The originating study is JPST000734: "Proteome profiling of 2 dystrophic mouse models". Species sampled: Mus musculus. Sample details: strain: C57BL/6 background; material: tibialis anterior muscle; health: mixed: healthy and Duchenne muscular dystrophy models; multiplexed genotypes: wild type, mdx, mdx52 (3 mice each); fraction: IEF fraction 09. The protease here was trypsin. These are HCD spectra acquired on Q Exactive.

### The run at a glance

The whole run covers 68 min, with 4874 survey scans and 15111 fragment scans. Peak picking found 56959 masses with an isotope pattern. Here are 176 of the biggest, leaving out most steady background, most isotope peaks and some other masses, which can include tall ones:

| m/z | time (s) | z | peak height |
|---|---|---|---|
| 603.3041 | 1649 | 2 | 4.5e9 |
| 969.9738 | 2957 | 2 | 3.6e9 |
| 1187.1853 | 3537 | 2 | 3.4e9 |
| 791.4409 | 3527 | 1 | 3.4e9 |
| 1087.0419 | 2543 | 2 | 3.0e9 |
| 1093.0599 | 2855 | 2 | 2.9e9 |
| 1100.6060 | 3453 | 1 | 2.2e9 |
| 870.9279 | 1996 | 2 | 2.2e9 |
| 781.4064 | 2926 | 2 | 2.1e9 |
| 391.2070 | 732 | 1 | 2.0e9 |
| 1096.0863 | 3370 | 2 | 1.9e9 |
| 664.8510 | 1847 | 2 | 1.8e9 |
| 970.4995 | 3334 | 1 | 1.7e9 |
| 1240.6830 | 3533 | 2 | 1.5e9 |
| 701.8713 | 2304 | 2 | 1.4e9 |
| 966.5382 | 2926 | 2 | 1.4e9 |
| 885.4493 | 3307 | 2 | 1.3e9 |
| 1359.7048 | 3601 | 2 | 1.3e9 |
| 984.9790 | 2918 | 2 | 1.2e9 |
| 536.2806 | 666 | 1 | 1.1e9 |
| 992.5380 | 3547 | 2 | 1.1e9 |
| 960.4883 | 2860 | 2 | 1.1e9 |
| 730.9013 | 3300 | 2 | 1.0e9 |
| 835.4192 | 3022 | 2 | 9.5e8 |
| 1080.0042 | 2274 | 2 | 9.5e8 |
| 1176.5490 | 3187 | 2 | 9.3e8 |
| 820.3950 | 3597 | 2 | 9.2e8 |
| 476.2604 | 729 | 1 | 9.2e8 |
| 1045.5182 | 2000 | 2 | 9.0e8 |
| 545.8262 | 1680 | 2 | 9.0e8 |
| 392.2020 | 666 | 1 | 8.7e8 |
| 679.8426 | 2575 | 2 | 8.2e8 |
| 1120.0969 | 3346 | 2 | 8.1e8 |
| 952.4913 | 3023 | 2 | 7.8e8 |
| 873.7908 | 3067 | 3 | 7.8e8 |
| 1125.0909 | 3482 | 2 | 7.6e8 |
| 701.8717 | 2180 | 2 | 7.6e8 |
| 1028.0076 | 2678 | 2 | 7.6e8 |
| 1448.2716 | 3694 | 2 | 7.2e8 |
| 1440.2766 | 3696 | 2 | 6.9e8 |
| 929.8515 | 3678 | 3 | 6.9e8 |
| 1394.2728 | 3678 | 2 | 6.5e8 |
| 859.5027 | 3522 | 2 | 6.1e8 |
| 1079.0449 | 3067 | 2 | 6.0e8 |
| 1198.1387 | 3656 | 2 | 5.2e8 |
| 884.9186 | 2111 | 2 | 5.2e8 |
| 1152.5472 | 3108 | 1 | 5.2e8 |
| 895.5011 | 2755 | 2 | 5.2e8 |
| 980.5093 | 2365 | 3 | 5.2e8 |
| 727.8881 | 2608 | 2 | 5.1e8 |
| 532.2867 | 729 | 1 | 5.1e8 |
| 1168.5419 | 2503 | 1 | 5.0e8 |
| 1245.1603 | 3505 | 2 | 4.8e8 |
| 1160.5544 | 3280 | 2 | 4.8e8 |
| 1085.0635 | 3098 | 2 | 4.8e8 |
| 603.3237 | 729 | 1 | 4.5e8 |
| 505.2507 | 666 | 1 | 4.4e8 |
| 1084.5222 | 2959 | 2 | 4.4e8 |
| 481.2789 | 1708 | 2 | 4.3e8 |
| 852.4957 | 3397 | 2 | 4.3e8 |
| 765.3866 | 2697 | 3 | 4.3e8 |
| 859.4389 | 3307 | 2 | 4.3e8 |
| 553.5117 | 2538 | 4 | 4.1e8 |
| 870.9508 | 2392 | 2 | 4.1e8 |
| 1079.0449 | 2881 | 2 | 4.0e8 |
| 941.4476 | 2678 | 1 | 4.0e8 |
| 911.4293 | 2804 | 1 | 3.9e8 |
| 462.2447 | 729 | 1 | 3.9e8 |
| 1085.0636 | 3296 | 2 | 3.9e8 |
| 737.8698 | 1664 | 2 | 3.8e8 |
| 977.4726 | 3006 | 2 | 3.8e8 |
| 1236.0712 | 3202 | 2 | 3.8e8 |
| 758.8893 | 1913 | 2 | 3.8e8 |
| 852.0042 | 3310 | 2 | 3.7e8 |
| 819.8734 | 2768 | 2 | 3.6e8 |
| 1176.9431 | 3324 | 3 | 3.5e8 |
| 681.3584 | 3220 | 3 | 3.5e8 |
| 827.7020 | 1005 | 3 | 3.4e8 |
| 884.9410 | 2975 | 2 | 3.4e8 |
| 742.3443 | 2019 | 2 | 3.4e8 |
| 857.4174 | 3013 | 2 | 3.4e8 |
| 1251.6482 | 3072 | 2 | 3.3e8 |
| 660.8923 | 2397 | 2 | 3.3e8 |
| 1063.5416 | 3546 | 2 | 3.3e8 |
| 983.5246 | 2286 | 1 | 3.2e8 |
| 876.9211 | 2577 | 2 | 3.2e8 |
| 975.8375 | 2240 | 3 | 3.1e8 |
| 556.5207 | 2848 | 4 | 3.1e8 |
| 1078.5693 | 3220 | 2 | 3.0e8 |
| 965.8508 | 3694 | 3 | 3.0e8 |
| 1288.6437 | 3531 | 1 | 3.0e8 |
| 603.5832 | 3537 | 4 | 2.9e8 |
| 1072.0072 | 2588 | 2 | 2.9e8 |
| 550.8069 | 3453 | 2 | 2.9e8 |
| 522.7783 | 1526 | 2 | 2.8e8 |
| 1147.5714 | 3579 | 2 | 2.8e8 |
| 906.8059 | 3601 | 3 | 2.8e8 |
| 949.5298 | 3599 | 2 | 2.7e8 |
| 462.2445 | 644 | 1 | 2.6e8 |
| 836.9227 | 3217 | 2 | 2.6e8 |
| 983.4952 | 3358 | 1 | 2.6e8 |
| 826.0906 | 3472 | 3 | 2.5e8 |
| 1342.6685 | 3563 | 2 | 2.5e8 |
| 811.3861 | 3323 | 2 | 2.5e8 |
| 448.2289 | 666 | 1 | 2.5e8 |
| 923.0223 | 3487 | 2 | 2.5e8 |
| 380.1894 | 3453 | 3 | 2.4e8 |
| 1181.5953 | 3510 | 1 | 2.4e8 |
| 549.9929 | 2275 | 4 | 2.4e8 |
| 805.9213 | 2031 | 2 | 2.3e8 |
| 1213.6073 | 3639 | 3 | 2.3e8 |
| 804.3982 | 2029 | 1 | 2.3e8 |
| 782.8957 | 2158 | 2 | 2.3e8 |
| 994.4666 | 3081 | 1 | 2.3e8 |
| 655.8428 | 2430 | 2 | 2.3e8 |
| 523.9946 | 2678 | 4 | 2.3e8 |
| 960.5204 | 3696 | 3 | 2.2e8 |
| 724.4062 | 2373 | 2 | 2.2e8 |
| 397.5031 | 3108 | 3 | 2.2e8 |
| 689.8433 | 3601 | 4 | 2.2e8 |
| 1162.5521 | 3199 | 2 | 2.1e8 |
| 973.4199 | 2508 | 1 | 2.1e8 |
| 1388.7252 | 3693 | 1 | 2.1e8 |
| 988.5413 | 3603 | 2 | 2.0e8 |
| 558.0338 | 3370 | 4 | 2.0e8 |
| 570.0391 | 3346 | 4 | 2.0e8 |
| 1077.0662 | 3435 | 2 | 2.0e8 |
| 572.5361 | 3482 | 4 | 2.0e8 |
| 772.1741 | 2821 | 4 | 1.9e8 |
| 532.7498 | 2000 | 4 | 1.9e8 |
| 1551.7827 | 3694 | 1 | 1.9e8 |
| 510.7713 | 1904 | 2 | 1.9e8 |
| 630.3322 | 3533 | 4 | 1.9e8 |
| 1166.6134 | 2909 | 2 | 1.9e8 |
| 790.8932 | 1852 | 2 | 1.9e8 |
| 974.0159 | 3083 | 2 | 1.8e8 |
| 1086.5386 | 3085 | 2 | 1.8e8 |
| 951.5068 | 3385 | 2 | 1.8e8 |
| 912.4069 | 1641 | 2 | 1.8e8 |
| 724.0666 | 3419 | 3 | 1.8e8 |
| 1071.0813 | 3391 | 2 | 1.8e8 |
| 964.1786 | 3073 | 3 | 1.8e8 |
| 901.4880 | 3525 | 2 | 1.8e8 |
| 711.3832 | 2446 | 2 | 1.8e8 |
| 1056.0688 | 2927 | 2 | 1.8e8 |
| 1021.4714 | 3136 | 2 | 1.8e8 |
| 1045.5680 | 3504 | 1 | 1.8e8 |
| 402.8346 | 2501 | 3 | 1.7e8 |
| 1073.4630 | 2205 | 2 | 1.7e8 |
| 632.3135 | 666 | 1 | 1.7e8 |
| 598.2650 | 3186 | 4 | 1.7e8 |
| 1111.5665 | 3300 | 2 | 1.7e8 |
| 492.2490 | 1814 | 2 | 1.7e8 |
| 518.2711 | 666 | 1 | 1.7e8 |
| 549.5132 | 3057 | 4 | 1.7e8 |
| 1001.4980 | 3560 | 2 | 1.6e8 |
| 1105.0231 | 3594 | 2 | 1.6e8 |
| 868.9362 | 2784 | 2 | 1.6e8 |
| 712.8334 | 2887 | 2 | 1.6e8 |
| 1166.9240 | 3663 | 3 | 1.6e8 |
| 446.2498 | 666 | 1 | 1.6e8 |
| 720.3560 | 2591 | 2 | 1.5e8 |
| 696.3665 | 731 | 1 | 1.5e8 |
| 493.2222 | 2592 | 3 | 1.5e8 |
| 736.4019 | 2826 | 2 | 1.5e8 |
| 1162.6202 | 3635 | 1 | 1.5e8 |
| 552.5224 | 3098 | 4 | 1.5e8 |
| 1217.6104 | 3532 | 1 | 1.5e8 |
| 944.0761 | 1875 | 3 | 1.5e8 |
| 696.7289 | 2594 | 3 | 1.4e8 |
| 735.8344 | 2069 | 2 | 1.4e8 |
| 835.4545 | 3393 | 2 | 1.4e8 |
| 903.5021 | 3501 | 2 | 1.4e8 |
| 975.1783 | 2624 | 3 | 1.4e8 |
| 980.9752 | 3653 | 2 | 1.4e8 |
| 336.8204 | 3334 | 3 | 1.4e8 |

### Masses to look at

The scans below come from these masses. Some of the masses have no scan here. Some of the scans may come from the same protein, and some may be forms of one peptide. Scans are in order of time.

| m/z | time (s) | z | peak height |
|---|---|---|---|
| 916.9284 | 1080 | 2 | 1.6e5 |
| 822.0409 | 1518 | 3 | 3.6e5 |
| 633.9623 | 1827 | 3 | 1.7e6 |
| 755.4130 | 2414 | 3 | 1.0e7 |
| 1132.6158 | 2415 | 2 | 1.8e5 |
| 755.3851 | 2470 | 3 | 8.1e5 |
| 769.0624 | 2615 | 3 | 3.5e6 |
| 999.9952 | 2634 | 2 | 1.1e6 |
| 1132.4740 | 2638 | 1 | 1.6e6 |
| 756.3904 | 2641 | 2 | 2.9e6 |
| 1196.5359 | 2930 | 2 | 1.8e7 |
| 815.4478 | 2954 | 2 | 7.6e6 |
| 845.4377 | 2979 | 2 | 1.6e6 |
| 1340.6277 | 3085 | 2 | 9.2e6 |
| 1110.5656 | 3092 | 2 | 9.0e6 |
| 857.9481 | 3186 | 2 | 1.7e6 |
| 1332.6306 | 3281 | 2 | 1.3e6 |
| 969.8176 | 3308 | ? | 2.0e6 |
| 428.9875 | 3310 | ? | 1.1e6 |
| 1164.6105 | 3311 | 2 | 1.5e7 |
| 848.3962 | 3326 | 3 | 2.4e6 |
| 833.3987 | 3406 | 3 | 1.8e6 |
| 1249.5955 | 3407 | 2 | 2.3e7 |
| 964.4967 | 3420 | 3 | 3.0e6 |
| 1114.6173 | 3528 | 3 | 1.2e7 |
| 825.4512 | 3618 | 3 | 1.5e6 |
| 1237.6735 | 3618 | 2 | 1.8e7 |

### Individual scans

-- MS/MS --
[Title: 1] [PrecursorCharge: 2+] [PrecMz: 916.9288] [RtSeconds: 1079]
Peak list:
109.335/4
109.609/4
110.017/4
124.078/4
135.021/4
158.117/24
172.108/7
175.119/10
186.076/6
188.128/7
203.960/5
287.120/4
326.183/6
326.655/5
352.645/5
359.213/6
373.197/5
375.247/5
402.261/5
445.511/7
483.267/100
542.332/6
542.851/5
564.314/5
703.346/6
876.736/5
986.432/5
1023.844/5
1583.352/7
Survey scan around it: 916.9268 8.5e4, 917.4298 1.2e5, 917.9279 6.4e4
Identified fragments: y1 +R (175.119); y5 (483.267); b1 +[+229.1629]-E (359.213); b5 (703.346); a2 (402.261)
Match: [+229.1629]-EAGSEAESSSADPGPGR, probability 80%

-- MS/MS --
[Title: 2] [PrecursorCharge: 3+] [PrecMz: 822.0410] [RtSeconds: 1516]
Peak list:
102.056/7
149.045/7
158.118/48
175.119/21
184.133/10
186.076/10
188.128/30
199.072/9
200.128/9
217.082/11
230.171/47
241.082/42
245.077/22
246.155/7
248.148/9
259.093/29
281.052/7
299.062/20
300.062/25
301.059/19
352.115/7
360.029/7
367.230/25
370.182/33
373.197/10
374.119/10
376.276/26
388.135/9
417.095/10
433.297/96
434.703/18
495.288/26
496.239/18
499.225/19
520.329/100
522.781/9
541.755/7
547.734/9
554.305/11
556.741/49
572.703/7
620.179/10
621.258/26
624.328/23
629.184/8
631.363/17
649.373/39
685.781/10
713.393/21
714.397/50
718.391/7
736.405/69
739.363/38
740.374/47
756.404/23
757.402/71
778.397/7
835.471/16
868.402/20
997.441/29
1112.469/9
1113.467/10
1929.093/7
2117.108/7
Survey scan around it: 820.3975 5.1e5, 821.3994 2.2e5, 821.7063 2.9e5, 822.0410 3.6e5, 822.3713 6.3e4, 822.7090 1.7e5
Identified fragments: y1 +K[+229.1629] (376.276); y2 +G (433.297); y3 +S (520.329); y4 +E (649.373); y5 +S (736.405); y6 +V (835.471); b1 +[+229.1629]-H (367.230); b2 +Q (495.288); b2^2 (248.148); b3 +E (624.328); b4 +D (739.363); b4^2 (370.182); b5 +E (868.402); b5^2 (434.703); b6 +E (997.441); b6^2 (499.225); b7 +D (1112.469); b7^2 (556.741); b8^2 +E (621.258); b9^2 +E (685.781); y4-H2O (631.363); y5-H2O (718.391); b7-H2O^2 (547.734); internal SE-H2O (199.072); internal SE (217.082); internal EE-H2O (241.082); internal ED (245.077); internal EE (259.093); internal EDE (374.119); internal EEE (388.135); immonium E (102.056); tag ion (230.171); b7 13C (1113.467)
Match: [+229.1629]-HQEDEEDEEEEVSESGK[+229.1629] at M+1, probability 99%

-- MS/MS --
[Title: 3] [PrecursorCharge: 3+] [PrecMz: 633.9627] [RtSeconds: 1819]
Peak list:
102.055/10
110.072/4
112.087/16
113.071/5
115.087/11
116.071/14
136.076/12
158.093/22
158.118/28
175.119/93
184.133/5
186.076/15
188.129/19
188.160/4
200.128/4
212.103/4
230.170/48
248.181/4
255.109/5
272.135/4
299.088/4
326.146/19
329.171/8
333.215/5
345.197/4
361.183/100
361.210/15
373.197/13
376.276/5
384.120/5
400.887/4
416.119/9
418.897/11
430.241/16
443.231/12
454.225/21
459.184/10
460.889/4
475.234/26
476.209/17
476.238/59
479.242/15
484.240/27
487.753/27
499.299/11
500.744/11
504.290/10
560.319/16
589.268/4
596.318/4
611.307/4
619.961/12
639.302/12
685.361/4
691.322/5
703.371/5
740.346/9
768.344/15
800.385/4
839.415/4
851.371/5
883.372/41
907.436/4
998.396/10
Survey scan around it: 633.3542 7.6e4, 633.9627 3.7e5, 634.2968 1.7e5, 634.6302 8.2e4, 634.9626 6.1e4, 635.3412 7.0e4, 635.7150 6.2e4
Identified fragments: y1 +R (175.119); y3 +GE (361.183); y4 +D (476.209); y6^2 +LR (373.197); b1 +[+229.1629]-M (361.210); b2 +D (476.238); b3 +Y (639.302); b4 +E (768.344); b5 +D (883.372); b6 +D (998.396); y1-NH3 (158.093); y4-NH3 (459.184); a1 (333.215); a3 (611.307); a4 (740.346); internal DR (272.135); immonium E (102.055); immonium R-NH3 (112.087); immonium Y (136.076); tag ion (230.170)
Match: [+229.1629]-MDYEDDRLRDGER at M+1, probability 90%

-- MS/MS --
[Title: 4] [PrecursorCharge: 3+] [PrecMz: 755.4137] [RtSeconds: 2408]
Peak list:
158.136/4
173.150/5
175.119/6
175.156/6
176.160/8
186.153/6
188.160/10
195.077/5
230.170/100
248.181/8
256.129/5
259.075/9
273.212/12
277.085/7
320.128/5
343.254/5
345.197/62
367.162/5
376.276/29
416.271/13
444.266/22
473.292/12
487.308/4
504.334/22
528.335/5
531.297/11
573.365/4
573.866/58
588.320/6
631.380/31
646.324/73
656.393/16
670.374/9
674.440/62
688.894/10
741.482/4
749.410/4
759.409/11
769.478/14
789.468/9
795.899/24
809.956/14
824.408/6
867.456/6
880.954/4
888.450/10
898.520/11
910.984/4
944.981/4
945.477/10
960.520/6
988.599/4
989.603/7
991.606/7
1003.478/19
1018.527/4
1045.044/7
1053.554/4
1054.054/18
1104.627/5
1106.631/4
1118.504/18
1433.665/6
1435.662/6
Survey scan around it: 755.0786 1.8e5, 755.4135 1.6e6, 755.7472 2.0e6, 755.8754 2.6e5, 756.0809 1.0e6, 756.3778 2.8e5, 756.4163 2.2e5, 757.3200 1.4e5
Identified fragments: y1 +K[+229.1629] (376.276); y2 +Q (504.334); y4 +GI (674.440); y5 +D (789.468); y6^2 +K[+229.1629] (573.866); y7^2 +D (631.380); y8^2 +D (688.894); y10^2 +IE (809.956); y12^2 +SD (910.984); y13^2 +V (960.520); b1 +[+229.1629]-D (345.197); b2 +V (444.266); b3 +S (531.297); b4 +D (646.324); b5 +I (759.409); b6 +E (888.450); b7 +D (1003.478); b8 +D (1118.504); b10^2 +K[+229.1629]D (795.899); b11^2 +G (824.408); b12^2 +I (880.954); b13^2 +Q (944.981); y2-NH3 (487.308); a2 (416.271); precursor-H2O^3 (749.410); internal DK[+229.1629] (473.292); internal DDK[+229.1629] (588.320); tag ion (230.170)
Match: [+229.1629]-DVSDIEDDK[+229.1629]DGIQK[+229.1629], probability 99%

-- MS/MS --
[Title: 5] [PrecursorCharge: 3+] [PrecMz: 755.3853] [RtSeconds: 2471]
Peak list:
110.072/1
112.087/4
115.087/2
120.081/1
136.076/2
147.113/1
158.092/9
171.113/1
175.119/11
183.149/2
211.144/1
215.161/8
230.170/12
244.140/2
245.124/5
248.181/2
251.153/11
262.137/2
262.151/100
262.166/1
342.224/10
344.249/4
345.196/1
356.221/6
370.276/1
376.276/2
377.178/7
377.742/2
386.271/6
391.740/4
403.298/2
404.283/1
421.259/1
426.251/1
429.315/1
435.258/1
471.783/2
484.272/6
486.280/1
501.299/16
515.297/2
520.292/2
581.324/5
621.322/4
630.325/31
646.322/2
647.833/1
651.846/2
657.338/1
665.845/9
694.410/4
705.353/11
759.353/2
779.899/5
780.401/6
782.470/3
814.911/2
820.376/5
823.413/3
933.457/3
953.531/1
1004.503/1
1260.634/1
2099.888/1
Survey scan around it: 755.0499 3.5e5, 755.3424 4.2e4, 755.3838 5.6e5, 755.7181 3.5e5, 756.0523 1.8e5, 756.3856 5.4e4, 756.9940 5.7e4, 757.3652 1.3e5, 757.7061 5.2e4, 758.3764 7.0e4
Identified fragments: b1 +[+229.1629]-R (386.271); b2 +D (501.299); b2^2 (251.153); b4^2 +PL (356.221); b5 +A (782.470); b5^2 (391.740); b6^2 +S (435.258); b10^2 (630.325); b11^2 +A (665.845); b13^2 +LD (779.899); b14^2 +S (823.413); b2-NH3 (484.272); b3-NH3 (581.324); b4-NH3 (694.410); b6-H2O^2 (426.251); b7-NH3 (953.531); b8-H2O^2 (520.292); b10-H2O^2 (621.322); immonium R-NH3 (112.087); tag ion (230.170); b13^2 13C (780.401)
Match: [+229.1629]-RDPLASTSSDALDSLQNSGT, probability 75%

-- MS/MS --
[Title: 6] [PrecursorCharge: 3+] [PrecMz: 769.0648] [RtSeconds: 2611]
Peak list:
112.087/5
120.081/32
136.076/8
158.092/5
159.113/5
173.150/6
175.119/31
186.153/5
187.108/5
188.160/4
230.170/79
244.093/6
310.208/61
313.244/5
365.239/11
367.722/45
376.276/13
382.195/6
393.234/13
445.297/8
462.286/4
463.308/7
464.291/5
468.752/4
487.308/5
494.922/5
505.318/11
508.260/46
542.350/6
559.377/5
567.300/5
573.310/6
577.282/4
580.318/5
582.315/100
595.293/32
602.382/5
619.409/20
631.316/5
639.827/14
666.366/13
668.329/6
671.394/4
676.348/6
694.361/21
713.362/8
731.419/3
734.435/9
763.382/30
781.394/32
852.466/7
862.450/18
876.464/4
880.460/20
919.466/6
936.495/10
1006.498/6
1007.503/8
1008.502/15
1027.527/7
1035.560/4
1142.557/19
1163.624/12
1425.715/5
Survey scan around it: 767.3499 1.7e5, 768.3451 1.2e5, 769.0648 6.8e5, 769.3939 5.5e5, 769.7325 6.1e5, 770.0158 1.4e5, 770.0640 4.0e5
Identified fragments: y1 +R (175.119); y3 +SK[+229.1629] (619.409); y3^2 (310.208); y4 +D (734.435); y4^2 (367.722); y6 +SD (936.495); y6^2 (468.752); y7 +V (1035.560); y9 +GA (1163.624); y9^2 (582.315); y10^2 +N[+0.9840] (639.827); y11 +F (1425.715); y11^2 (713.362); b1 +[+229.1629]-Y (393.234); b2 +D (508.260); b3 +S (595.293); b4 +V (694.361); b5 +S (781.394); b6 +V (880.460); b7 +F (1027.527); b8 +N[+0.9840] (1142.557); y1-NH3 (158.092); y3-NH3 (602.382); y6-NH3 (919.466); y9-H2O^2 (573.310); y10-NH3^2 (631.316); b3-H2O (577.282); b4-H2O (676.348); b6-H2O (862.450); a1 (365.239); a3 (567.300); a4 (666.366); a6 (852.466); precursor-NH3^3 (763.382); internal SV-CO (159.113); internal SV (187.108); internal N[+0.9840]GA (244.093); internal SK[+229.1629] (445.297); immonium R-NH3 (112.087); immonium F (120.081); immonium Y (136.076); tag ion (230.170)
Match: [+229.1629]-YDSVSVFN[+0.9840]GAVSDDSK[+229.1629]R, probability 99%

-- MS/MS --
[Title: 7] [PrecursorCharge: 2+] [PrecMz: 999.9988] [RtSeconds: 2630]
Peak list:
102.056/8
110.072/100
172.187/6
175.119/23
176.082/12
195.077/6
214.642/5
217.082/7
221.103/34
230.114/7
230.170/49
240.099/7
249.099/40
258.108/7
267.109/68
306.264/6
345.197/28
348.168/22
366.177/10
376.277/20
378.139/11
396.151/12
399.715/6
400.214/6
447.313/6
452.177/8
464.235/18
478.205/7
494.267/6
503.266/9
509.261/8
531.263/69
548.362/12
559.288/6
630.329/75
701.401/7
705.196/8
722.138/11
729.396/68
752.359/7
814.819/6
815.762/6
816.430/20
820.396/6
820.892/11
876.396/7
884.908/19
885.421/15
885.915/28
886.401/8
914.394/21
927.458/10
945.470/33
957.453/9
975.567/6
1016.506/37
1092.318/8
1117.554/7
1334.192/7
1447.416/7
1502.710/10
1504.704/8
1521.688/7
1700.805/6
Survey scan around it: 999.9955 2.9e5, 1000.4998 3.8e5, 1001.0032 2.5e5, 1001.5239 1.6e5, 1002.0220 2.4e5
Identified fragments: b1 +[+229.1629]-D (345.197); b3 +GE (531.263); b4 +V (630.329); b5 +V (729.396); b6 +S (816.430); b7 +E (945.470); b8 +A (1016.506); b9 +T (1117.554); b12 +QQQ[+0.9840] (1502.710); b13^2 +H (820.396); b14^2 +E (884.908); b7-H2O (927.458); b14-NH3^2 (876.396); a3 (503.266); a5 (701.401); internal SE (217.082); internal TQ (230.114); internal QQ[+0.9840] (258.108); internal Q[+0.9840]H (267.109); internal HEV-H2O (348.168); internal HEV (366.177); internal Q[+0.9840]HE-H2O (378.139); internal Q[+0.9840]HE (396.151); immonium E (102.056); immonium H (110.072); tag ion (230.170); b13^2 13C (820.892)
Match: [+229.1629]-DGEVVSEATQQQ[+0.9840]HEVL, probability 45%; alternatively [+229.1629]-DGEVVSEATQQ[+0.9840]QHEVL, probability 35%; alternatively [+229.1629]-DGEVVSEATQ[+0.9840]QQHEVL, probability 15%

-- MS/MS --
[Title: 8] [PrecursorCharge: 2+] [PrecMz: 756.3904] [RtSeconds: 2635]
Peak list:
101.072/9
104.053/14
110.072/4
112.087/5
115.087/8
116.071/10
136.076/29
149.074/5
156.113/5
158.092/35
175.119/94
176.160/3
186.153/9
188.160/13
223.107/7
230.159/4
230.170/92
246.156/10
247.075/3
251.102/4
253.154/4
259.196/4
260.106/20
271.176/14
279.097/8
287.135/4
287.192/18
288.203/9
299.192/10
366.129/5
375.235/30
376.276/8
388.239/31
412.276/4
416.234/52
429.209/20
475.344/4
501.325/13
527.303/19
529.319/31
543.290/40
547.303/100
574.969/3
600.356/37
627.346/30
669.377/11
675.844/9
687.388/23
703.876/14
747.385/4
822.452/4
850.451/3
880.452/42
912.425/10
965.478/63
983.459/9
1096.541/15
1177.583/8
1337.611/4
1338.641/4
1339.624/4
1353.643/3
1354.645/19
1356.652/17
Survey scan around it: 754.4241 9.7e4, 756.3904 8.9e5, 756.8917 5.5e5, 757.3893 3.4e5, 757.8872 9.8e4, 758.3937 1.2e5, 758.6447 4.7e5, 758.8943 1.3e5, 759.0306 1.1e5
Identified fragments: y1 +R (175.119); y2 +L (288.203); y4 +MQ (547.303); y7 +SYD (912.425); y8 +A (983.459); y9 +L (1096.541); b1 +[+229.1629]-G (287.192); b2 +E (416.234); b3 +L (529.319); b4 +A (600.356); b5 +S (687.388); b6 +Y (850.451); b7 +D (965.478); y1-NH3 (158.092); y2-NH3 (271.176); b5-H2O (669.377); a1 (259.196); a2 (388.239); a3 (501.325); a6 (822.452); precursor-H2O^2 (747.385); internal SY-CO (223.107); internal DM (247.075); internal SY (251.102); internal MQ (260.106); internal YD (279.097); internal SYD (366.129); immonium Q (101.072); immonium M (104.053); immonium R-NH3 (112.087); immonium Y (136.076); tag ion (230.170)
Match: [+229.1629]-GELASYDMQLR, probability 99%

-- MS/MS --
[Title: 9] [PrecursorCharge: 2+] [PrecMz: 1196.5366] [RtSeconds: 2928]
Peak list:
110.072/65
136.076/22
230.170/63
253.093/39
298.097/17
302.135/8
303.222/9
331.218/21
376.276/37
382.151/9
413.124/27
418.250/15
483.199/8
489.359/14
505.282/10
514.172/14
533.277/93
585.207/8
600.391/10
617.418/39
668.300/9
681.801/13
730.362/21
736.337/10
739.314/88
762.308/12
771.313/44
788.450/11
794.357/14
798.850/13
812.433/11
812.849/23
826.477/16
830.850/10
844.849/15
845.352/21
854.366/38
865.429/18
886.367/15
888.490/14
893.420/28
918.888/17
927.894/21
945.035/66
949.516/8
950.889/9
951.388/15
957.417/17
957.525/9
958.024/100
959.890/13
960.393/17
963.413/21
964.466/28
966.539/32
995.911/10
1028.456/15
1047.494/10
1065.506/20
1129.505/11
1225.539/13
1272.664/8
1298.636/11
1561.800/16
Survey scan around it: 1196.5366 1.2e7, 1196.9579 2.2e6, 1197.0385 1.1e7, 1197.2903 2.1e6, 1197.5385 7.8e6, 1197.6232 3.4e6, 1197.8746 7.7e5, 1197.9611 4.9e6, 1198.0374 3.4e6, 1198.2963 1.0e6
Identified fragments: b1 +[+229.1629]-T (331.218); b2 +S (418.250); b3 +D (533.277); b6 +M[+15.9949]GG (794.357); b7 +Y (957.417); b8 +A (1028.456); b9 +T (1129.505); b12^2 +C[+57.0215]HD (771.313); b13^2 +F (844.849); b15^2 +TE (959.890); b6-CH4SO (730.362); b7-CH4SO (893.420); b9-CH4SO (1065.506); b10-CH4SO (1225.539); b12-H2O^2 (762.308); b14-H2O^2 (886.367); b15-H2O^2 (950.889); a1 (303.222); a3 (505.282); internal TEA (302.135); internal C[+57.0215]HD (413.124); internal TC[+57.0215]HD (514.172); immonium H (110.072); immonium Y (136.076); tag ion (230.170); b13^2 13C (845.352); b15-H2O^2 13C (951.388); b15^2 13C (960.393)
Match: [+229.1629]-TSDM[+15.9949]GGYATC[+57.0215]HDFTEAVITA, probability 99%

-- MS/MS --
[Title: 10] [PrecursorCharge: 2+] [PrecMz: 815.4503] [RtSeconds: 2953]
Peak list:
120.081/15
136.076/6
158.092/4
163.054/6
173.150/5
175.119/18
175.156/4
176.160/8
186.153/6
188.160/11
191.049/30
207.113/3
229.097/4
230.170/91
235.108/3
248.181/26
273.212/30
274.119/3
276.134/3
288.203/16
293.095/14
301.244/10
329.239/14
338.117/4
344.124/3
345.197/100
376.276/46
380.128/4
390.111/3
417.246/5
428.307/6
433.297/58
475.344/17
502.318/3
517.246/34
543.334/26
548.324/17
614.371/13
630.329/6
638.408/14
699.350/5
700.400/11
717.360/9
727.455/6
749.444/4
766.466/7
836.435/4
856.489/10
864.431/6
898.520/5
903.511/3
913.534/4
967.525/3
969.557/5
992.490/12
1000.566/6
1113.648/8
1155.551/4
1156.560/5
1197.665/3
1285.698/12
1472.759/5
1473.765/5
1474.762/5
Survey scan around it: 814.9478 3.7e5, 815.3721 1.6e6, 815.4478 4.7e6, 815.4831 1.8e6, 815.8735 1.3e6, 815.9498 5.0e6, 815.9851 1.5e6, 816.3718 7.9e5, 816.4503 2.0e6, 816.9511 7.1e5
Identified fragments: y1 +K[+229.1629] (376.276); y2 +V (475.344); y3 +Y (638.408); y4 +Q (766.466); y5 +F (913.534); y6 +S (1000.566); y7 +L (1113.648); y9 +GD (1285.698); b1 +[+229.1629]-N[+0.9840] (345.197); b3 +GD (517.246); b4 +L (630.329); b5 +S (717.360); b6 +F (864.431); b7 +Q (992.490); b8 +Y (1155.551); y4-NH3 (749.444); y7-H2O^2 (548.324); b5-H2O (699.350); a6 (836.435); immonium F (120.081); immonium Y (136.076); tag ion (230.170); b8 13C (1156.560)
Match: [+229.1629]-N[+0.9840]GDLSFQYVK[+229.1629], probability 99%

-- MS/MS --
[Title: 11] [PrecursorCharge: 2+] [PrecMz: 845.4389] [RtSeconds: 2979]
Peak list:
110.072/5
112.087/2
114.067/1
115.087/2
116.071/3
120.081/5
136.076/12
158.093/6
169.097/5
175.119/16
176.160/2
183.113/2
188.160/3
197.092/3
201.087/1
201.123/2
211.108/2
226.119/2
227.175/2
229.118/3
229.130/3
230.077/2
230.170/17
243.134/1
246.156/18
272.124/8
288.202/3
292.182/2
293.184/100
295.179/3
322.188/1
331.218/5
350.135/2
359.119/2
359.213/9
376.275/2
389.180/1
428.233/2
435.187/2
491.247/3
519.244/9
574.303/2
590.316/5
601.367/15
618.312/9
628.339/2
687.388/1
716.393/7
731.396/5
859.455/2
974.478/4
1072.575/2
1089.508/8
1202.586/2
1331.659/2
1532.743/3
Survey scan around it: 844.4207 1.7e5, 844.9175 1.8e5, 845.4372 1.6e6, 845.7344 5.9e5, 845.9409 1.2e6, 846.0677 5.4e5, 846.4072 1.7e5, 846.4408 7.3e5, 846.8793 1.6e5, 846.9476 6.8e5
Identified fragments: y1 +R (175.119); y2 +A (246.156); y5 +LLE (601.367); y6 +D (716.393); y11 (1331.659); b1 +[+229.1629]-E (359.213); b2 +C[+57.0215] (519.244); b3 +V (618.312); b4 +L (731.396); b5 +Q (859.455); b6 +D (974.478); b7 +D (1089.508); b8 +L (1202.586); y1-NH3 (158.093); y2-NH3 (229.130); a1 (331.218); a2 (491.247); a3 (590.316); internal QDD (359.119); immonium R-NH3 (112.087); tag ion (230.170)
Match: [+229.1629]-EC[+57.0215]VLQDDLLEAR, probability 99%

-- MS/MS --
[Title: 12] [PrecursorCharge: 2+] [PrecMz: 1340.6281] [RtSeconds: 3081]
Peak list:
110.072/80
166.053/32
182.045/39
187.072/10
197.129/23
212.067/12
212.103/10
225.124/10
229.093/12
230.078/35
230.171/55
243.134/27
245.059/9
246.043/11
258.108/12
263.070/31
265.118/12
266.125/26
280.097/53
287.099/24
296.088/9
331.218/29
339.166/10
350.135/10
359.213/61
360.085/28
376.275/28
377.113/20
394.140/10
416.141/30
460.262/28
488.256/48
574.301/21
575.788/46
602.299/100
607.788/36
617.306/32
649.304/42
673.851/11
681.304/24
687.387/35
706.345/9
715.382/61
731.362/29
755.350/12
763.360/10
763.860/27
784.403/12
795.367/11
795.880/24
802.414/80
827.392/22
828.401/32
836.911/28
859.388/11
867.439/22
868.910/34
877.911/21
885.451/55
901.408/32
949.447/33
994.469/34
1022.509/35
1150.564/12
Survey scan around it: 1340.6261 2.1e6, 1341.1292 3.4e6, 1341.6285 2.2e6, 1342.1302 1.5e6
Identified fragments: y1 +M[+15.9949] (166.053); y2 +N (280.097); y3 +N (394.140); b1 +[+229.1629]-E (359.213); b2 +E (488.256); b3 +N (602.299); b4 +L (715.382); b5 +S (802.414); b11^2 (795.367); b12^2 +Q (859.388); y2-NH3 (263.070); y3-NH3 (377.113); b5-H2O (784.403); b13-NH3^2 (901.408); a1 (331.218); a2 (460.262); a3 (574.301); a4 (687.387); immonium H (110.072); tag ion (230.171)
Match: [+229.1629]-EENLSM[+31.9898]HQMLDQTLLELNNM[+15.9949], probability 45%; alternatively [+229.1629]-EENLSMHQM[+31.9898]LDQTLLELNNM[+15.9949], probability 40%

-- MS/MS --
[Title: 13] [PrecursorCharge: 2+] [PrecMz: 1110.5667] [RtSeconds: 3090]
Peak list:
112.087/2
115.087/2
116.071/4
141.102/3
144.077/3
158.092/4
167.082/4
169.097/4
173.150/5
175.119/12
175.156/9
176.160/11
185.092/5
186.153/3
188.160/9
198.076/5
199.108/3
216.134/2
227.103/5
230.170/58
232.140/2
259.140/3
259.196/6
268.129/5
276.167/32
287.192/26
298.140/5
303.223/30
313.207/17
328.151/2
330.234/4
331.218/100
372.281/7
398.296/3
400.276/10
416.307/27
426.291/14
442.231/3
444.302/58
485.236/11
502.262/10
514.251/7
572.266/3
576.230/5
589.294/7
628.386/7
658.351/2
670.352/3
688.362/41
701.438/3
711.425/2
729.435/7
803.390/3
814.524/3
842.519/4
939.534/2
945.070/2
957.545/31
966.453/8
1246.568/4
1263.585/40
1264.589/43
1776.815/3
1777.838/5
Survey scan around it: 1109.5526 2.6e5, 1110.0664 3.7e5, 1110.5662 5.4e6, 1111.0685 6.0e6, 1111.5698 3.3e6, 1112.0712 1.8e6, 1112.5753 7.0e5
Identified fragments: y1 +R (175.119); y2 +T (276.167); y4 +PE (502.262); y5 +S (589.294); y6 +V (688.362); y7 +D (803.390); y8 +Y (966.453); y11 +PAE (1263.585); y16 (1776.815); b1 +[+229.1629]-T (331.218); b2 +L (444.302); b4 +PS (628.386); b5 +T (729.435); b6 +L (842.519); b7 +D (957.545); y1-NH3 (158.092); y2-NH3 (259.140); y4-NH3 (485.236); y5-NH3 (572.266); y6-H2O (670.352); y11-NH3 (1246.568); b2-H2O (426.291); b5-H2O (711.425); b7-H2O (939.534); a1 (303.223); a2 (416.307); a5 (701.438); a6 (814.524); internal PA-CO (141.102); internal PS-H2O (167.082); internal PA (169.097); internal PS (185.092); internal PE-CO (199.108); internal PE (227.103); internal PAE (298.140); internal PET (328.151); internal PSTLD (514.251); internal PAEYD (576.230); immonium R-NH3 (112.087); tag ion (230.170); y11 13C (1264.589)
Match: [+229.1629]-TLPSTLDPAEYDVSPETR, probability 99%

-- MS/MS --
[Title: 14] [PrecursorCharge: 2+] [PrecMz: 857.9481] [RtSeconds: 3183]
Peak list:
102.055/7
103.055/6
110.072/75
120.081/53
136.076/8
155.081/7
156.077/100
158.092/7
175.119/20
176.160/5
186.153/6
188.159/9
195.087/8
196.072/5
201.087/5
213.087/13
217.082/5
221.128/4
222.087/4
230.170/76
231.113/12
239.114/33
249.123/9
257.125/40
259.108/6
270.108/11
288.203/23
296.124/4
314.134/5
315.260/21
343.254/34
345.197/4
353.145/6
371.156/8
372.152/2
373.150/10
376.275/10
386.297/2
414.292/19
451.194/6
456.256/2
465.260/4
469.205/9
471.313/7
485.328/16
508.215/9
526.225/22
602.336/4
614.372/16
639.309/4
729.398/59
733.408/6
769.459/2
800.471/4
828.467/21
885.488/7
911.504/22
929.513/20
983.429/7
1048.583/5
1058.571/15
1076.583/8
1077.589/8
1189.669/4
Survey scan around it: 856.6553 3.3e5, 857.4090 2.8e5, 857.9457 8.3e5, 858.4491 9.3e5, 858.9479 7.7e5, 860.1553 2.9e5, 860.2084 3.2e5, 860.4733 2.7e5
Identified fragments: y1 +H (156.077); y2 +T (257.125); y3 +D (372.152); y4 +P (469.205); y5 +G (526.225); y6 +I (639.309); b1 +[+229.1629]-L (343.254); b2 +A (414.292); b3 +A (485.328); b4 +E (614.372); b5 +D (729.398); b6 +V (828.467); b7 +T (929.513); b8 +F (1076.583); b9 +I (1189.669); y2-H2O (239.114); y4-H2O (451.194); y5-H2O (508.215); b7-H2O (911.504); b8-H2O (1058.571); a1 (315.260); a2 (386.297); a6 (800.471); a8 (1048.583); internal GP (155.081); internal AE (201.087); internal PD (213.087); internal DT (217.082); internal TF-CO (221.128); internal TF-H2O (231.113); internal TF (249.123); internal GPD (270.108); internal PDT-H2O (296.124); internal PDT (314.134); internal GPDT (371.156); immonium E (102.055); immonium H (110.072); immonium F (120.081); tag ion (230.170); b8 13C (1077.589)
Match: [+229.1629]-LAAEDVTFIGPDTH, probability 99%

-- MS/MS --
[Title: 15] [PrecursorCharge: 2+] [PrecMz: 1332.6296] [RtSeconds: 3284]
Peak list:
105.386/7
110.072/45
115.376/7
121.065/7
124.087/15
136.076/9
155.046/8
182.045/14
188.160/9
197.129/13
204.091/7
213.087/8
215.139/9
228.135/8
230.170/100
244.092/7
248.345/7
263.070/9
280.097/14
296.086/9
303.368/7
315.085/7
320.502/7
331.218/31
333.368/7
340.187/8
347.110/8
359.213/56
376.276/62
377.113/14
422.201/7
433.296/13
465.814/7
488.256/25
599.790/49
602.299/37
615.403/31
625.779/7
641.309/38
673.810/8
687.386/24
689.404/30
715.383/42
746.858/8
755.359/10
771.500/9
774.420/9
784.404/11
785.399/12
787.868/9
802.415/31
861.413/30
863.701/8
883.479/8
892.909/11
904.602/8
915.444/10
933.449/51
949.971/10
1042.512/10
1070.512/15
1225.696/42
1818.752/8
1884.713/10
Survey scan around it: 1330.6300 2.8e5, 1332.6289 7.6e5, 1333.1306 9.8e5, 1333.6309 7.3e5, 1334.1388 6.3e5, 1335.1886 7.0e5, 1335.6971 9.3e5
Identified fragments: y2 +NM[+15.9949] (280.097); b1 +[+229.1629]-E (359.213); b2 +E (488.256); b3 +N (602.299); b4 +L (715.383); b5 +S (802.415); b6 +M (933.449); b7 +H (1070.512); y2-NH3 (263.070); y3-NH3 (377.113); b5-H2O (784.404); b6-H2O (915.444); b13-H2O^2 (892.909); a1 (331.218); a4 (687.386); a5 (774.420); immonium H (110.072); tag ion (230.170)
Match: [+229.1629]-EENLSMHQM[+15.9949]LDQTLLELNNM[+15.9949], probability 90%

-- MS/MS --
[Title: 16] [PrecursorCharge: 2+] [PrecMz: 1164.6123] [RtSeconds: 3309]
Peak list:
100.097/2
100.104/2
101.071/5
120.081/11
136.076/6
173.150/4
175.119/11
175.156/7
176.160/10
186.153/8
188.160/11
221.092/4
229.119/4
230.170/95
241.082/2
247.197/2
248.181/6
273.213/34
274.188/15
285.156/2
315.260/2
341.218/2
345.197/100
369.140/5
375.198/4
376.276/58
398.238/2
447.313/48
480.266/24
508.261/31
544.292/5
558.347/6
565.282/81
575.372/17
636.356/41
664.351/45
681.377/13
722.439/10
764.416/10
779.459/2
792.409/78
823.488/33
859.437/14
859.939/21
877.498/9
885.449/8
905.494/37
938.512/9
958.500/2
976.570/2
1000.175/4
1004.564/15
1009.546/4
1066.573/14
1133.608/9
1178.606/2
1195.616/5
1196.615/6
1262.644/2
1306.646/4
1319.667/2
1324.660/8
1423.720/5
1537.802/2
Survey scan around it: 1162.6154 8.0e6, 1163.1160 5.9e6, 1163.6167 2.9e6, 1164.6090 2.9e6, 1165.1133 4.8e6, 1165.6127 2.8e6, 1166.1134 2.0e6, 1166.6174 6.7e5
Identified fragments: y1 +K[+229.1629] (376.276); y2 +A (447.313); y3 +Q (575.372); y4 +F (722.439); y5 +T (823.488); y6 +D (938.512); y7 +A (1009.546); y8 +G (1066.573); y9 +E (1195.616); y10 +E (1324.660); y11 +V (1423.720); b1 +[+229.1629]-D (345.197); b2 +Y (508.261); b3 +G (565.282); b4 +V (664.351); b5 +Q (792.409); b6 +L (905.494); b7 +V (1004.564); b8 +E (1133.608); b9 +E (1262.644); b10 +G (1319.667); y3-NH3 (558.347); y10-H2O (1306.646); a2 (480.266); a4 (636.356); a5 (764.416); a6 (877.498); a7 (976.570); internal YG (221.092); internal VE (229.119); internal GVQ (285.156); internal VQL (341.218); internal GVQL (398.238); immonium Q (101.071); immonium F (120.081); immonium Y (136.076); tag ion (230.170); y9 13C (1196.615)
Match: [+229.1629]-DYGVQLVEEGADTFQAK[+229.1629], probability 99%

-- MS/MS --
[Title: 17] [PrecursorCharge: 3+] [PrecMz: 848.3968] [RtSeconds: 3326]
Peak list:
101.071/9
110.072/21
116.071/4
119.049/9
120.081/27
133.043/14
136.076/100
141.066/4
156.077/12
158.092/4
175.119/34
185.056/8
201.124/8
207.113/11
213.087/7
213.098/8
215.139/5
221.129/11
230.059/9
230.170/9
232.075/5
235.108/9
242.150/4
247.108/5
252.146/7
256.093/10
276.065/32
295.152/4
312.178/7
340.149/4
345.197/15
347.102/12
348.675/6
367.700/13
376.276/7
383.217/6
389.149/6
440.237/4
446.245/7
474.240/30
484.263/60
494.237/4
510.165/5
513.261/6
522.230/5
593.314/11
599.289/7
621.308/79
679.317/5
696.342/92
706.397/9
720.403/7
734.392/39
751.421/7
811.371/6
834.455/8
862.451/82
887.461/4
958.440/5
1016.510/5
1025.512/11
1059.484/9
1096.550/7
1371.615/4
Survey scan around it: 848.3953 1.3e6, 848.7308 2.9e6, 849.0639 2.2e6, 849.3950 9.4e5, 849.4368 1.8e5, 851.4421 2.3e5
Identified fragments: y1 +R (175.119); y2 +H (312.178); y3 +A (383.217); y4 +T (484.263); y5 +D (599.289); y6 +P (696.342); y6^2 (348.675); y7 +D (811.371); y8 +F (958.440); y9 +T (1059.484); b1 +[+229.1629]-D (345.197); b2 +E (474.240); b3 +F (621.308); b4 +L (734.392); b5 +Q (862.451); b6 +Y (1025.512); b7 +A (1096.550); b9 +C[+57.0215]D (1371.615); y1-NH3 (158.092); y2-NH3 (295.152); y6-NH3 (679.317); a2 (446.245); a3 (593.314); a4 (706.397); a5 (834.455); internal YA-CO (207.113); internal DP (213.087); internal IT (215.139); internal AC[+57.0215] (232.075); internal YA (235.108); internal LQ (242.150); internal C[+57.0215]D (276.065); internal AC[+57.0215]D (347.102); internal C[+57.0215]DI (389.149); internal YAC[+57.0215]D (510.165); internal PDTAH (522.230); immonium Q (101.071); immonium H (110.072); immonium F (120.081); immonium C(cam) (133.043); immonium Y (136.076); tag ion (230.170)
Match: [+229.1629]-DEFLQYAC[+57.0215]DITFDPDTAHR, probability 99%

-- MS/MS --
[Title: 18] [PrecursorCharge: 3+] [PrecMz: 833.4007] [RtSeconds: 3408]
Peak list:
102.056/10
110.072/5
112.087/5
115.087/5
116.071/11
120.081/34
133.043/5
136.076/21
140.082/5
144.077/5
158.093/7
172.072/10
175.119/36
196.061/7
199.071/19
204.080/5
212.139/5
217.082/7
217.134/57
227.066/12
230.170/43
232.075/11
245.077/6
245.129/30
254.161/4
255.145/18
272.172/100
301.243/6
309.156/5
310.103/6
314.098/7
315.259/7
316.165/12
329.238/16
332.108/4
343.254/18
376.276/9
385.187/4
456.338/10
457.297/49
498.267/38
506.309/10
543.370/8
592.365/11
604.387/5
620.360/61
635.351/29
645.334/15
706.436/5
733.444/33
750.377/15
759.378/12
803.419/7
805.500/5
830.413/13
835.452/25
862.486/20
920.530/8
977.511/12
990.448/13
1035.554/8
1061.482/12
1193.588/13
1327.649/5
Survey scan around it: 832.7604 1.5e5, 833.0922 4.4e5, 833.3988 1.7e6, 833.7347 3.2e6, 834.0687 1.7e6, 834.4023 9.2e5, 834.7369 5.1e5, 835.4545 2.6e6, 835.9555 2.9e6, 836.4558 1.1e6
Identified fragments: y1 +R (175.119); y2 +P (272.172); y4 +PE (498.267); y5 +F (645.334); y6 +N (759.378); y7 +A (830.413); y8 +C[+57.0215] (990.448); y9 +A (1061.482); b1 +[+229.1629]-V (329.238); b2 +Q (457.297); b3 +Y (620.360); b4 +L (733.444); b5 +E (862.486); b6 +D (977.511); b8 +TD (1193.588); y1-NH3 (158.093); y2-H2O (254.161); y2-NH3 (255.145); a1 (301.243); a3 (592.365); internal DT-H2O (199.071); internal AC[+57.0215]-CO (204.080); internal DT (217.082); internal PF-CO (217.134); internal ED-H2O (227.066); internal AC[+57.0215] (232.075); internal ED (245.077); internal PF (245.129); internal DTD-H2O (314.098); internal PFA (316.165); internal DTD (332.108); immonium E (102.056); immonium R-NH3 (112.087); immonium F (120.081); immonium C(cam) (133.043); immonium Y (136.076); tag ion (230.170)
Match: [+229.1629]-VQYLEDTDPFAC[+57.0215]ANFPEPR, probability 99%

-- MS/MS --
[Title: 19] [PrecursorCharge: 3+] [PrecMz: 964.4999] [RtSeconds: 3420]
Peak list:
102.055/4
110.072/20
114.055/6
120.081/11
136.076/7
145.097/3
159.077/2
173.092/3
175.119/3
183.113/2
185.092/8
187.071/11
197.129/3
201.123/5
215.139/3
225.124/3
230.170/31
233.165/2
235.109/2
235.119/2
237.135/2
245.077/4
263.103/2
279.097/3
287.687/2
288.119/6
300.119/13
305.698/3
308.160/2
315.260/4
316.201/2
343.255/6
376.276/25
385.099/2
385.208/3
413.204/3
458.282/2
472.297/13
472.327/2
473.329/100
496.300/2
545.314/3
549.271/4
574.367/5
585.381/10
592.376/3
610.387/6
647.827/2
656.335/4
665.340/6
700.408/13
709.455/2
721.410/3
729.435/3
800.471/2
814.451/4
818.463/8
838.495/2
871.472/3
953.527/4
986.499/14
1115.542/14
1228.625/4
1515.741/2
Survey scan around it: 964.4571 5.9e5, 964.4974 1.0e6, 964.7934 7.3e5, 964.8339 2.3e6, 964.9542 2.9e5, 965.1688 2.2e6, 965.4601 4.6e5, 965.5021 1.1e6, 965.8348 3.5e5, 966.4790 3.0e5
Identified fragments: y1 +K[+229.1629] (376.276); y2 +P (473.329); y3 +H (610.387); y3^2 (305.698); y4 +V (709.455); y5 +E (838.495); y6 +D (953.527); b1 +[+229.1629]-I (343.255); b2 +E (472.297); b3 +I (585.381); b4 +D (700.408); b5 +N (814.451); b6 +G (871.472); b7 +D (986.499); b8 +E (1115.542); b9 +L (1228.625); b12 +TAD (1515.741); y3-H2O (592.376); a1 (315.260); internal TA-CO (145.097); internal AD-CO (159.077); internal TA (173.092); internal AD (187.071); internal LT-H2O (197.129); internal LT (215.139); internal DF-CO (235.109); internal HP (235.119); internal VH (237.135); internal DE (245.077); internal DF (263.103); internal YD (279.097); internal TAD (288.119); immonium E (102.055); immonium H (110.072); immonium F (120.081); immonium Y (136.076); tag ion (230.170)
Match: [+229.1629]-IEIDNGDELTADFLYDEVHPK[+229.1629], probability 99%

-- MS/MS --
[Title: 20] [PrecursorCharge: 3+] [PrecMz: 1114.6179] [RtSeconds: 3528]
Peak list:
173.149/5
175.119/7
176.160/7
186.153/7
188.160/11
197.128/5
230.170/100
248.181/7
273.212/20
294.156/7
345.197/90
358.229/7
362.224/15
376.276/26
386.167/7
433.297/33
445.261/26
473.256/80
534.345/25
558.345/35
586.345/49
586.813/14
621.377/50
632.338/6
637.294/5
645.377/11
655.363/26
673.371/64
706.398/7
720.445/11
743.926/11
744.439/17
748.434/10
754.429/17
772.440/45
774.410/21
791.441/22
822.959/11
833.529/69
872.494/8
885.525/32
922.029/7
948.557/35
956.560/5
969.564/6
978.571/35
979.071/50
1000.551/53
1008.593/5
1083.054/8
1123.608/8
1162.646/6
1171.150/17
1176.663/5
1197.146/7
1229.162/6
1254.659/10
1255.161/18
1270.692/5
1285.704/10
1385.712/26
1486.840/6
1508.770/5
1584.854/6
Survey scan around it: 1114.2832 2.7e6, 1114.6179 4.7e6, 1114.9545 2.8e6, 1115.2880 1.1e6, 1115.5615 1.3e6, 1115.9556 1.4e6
Identified fragments: y1 +K[+229.1629] (376.276); y2 +G (433.297); y3 +T (534.345); y4 +S (621.377); y5 +V (720.445); y6 +L (833.529); y7 +D (948.557); y9 +LD (1176.663); y12 +PGR (1486.840); y12^2 (743.926); y14^2 +GT (822.959); y15^2 +V (872.494); y16^2 +V (922.029); y17^2 +I (978.571); y21^2 (1171.150); b1 +[+229.1629]-D (345.197); b2 +Q (473.256); b3 +L (586.345); b4 +S (673.371); b5 +V (772.440); b6 +L (885.525); b7 +D (1000.551); b10 +NGV (1270.692); b11 +D (1385.712); b21^2 (1197.146); b22^2 +D (1254.659); y17-H2O^2 (969.564); y21-NH3^2 (1162.646); b4-H2O (655.363); b5-H2O (754.429); a2 (445.261); a3 (558.345); a4 (645.377); internal DNGV (386.167); tag ion (230.170); y17^2 13C (979.071); b22^2 13C (1255.161)
Match: [+229.1629]-DQLSVLDNGVDIVVGTPGRLDDLVSTGK[+229.1629] at M+1, probability 99%

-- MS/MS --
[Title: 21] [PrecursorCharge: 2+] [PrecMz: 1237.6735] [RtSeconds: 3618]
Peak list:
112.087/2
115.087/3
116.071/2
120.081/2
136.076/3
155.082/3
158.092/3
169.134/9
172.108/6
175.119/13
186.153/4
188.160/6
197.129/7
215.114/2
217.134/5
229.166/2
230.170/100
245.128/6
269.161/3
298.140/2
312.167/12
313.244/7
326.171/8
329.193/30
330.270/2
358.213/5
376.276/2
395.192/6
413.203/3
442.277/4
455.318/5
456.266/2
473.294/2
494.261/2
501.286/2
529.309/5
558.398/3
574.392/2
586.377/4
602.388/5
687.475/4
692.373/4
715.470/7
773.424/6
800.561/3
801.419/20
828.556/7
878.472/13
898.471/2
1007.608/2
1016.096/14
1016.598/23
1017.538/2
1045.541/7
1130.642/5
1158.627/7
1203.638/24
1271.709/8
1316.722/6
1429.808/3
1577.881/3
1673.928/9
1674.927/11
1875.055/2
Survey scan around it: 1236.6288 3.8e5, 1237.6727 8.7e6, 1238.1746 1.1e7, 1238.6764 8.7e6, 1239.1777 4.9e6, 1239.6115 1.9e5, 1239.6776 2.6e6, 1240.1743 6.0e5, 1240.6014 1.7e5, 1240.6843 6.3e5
Identified fragments: y1 +R (175.119); y3 +PG (329.193); y4 +I (442.277); y5 +S (529.309); y6 +Y (692.373); y8 +SV (878.472); y11 +PVE (1203.638); y12 +L (1316.722); y13 +L (1429.808); y15 +PF (1673.928); b4 (801.419); b5 +P (898.471); b6 +F (1045.541); b7 +L (1158.627); b8 +L (1271.709); y1-NH3 (158.092); y2-NH3 (215.114); y3-NH3 (312.167); y7-H2O (773.424); internal PVE (326.171); internal PFL (358.213); internal PVES (413.203); immonium R-NH3 (112.087); immonium F (120.081); immonium Y (136.076); tag ion (230.170); y15 13C (1674.927)
Match: [+229.1629]-DLDK[+100.0160]PFLLPVESVYSIPGR, probability 90%

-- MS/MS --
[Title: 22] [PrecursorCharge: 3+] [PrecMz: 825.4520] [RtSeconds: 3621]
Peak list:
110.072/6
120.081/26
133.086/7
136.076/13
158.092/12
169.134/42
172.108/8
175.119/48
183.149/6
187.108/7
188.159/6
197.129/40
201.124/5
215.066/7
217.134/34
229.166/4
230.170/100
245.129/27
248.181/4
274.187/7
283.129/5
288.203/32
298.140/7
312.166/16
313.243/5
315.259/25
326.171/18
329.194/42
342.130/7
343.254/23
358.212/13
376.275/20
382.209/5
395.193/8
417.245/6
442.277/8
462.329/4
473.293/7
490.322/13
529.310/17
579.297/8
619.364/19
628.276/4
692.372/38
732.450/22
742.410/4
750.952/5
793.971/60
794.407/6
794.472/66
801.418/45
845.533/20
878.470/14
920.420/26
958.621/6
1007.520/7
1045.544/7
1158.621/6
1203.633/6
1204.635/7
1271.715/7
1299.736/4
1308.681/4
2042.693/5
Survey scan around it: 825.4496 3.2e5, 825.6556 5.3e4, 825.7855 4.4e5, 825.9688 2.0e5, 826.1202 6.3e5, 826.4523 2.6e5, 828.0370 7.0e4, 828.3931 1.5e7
The same neutral mass as scan 21, at another charge and at about the same time. Shared peaks include that scan's b8, y1, y3, y4, y5, y6, y8 and y11.
Identified fragments: y1 +R (175.119); y3 +PG (329.194); y4 +I (442.277); y5 +S (529.310); y6 +Y (692.372); y8 +SV (878.470); y9 +E (1007.520); y11 +PV (1203.633); b4 (801.418); b6 +PF (1045.544); b7 +L (1158.621); b8 +L (1271.715); y1-NH3 (158.092); y3-NH3 (312.166); internal PVE (326.171); internal PFL (358.212); immonium F (120.081); immonium Y (136.076); tag ion (230.170); y11 13C (1204.635)
Match: [+229.1629]-DLDK[+100.0160]PFLLPVESVYSIPGR, probability 90%

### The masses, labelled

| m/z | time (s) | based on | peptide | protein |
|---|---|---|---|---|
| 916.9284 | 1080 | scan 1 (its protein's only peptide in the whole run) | [+229.1629]-EAGSEAESSSADPGPGR (uncertain) | Rrp1, if the peptide is right (rests on one peptide) |
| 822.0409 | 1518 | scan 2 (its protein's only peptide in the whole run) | [+229.1629]-HQEDEEDEEEEVSESGK[+229.1629] at M+1 | Dhx16 (rests on one peptide) |
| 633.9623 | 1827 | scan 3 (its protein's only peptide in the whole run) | [+229.1629]-MDYEDDRLRDGER at M+1 | Matr3 (rests on one peptide) |
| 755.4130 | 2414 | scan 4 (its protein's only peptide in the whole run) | [+229.1629]-DVSDIEDDK[+229.1629]DGIQK[+229.1629] | Hk2 (rests on one peptide) |
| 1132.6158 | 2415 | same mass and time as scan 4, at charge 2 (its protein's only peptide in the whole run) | [+229.1629]-DVSDIEDDK[+229.1629]DGIQK[+229.1629] | Hk2 (rests on one peptide) |
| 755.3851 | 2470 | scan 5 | [+229.1629]-RDPLASTSSDALDSLQNSGT (uncertain) | Ubr3, if the peptide is right |
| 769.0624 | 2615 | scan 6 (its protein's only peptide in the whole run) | [+229.1629]-YDSVSVFN[+0.9840]GAVSDDSK[+229.1629]R | Pcolce (rests on one peptide) |
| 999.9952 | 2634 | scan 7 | [+229.1629]-DGEVVSEATQQQ[+0.9840]HEVL (site uncertain) | Des |
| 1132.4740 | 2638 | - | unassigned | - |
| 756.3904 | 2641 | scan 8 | [+229.1629]-GELASYDMQLR | Idh3b |
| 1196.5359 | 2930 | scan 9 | [+229.1629]-TSDM[+15.9949]GGYATC[+57.0215]HDFTEAVITA | Idh3b |
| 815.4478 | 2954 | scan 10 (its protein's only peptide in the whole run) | [+229.1629]-N[+0.9840]GDLSFQYVK[+229.1629] | Gnpda1 (rests on one peptide) |
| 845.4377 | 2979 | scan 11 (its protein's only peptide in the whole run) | [+229.1629]-EC[+57.0215]VLQDDLLEAR | Arhgap45 (rests on one peptide) |
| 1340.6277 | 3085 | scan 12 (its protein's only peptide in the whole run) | [+229.1629]-EENLSM[+31.9898]HQMLDQTLLELNNM[+15.9949] (site uncertain) | Tpm1 (or a close relative) (rests on one peptide) |
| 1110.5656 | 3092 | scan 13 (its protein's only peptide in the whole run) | [+229.1629]-TLPSTLDPAEYDVSPETR | Ndufb4 (rests on one peptide) |
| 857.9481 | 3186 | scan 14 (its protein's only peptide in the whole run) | [+229.1629]-LAAEDVTFIGPDTH | Pcca (rests on one peptide) |
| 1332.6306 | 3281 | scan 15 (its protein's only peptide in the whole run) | [+229.1629]-EENLSMHQM[+15.9949]LDQTLLELNNM[+15.9949] | Tpm1 (or a close relative) (rests on one peptide) |
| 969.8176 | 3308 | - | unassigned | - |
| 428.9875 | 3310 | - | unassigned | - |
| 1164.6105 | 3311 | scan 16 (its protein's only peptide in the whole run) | [+229.1629]-DYGVQLVEEGADTFQAK[+229.1629] | Mrpl15 (rests on one peptide) |
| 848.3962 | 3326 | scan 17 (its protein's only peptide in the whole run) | [+229.1629]-DEFLQYAC[+57.0215]DITFDPDTAHR | Trim16 (rests on one peptide) |
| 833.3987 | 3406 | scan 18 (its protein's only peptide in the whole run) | [+229.1629]-VQYLEDTDPFAC[+57.0215]ANFPEPR | Fhod1 (rests on one peptide) |
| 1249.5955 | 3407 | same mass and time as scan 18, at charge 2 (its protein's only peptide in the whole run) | [+229.1629]-VQYLEDTDPFAC[+57.0215]ANFPEPR | Fhod1 (rests on one peptide) |
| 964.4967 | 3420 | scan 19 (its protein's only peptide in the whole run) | [+229.1629]-IEIDNGDELTADFLYDEVHPK[+229.1629] | Twf1 (rests on one peptide) |
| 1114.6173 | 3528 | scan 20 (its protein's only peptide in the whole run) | [+229.1629]-DQLSVLDNGVDIVVGTPGRLDDLVSTGK[+229.1629] at M+1 | Ddx1 (rests on one peptide) |
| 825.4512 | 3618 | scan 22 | [+229.1629]-DLDK[+100.0160]PFLLPVESVYSIPGR | Tufm |
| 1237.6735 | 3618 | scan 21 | [+229.1629]-DLDK[+100.0160]PFLLPVESVYSIPGR | Tufm |

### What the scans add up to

- Scans 8 and 9: 2 peptides of Isocitrate dehydrogenase [NAD] subunit, mitochondrial (Idh3b, A0A668KL51). These scans cover residues 122-132 and 359-378 of its 380 residues.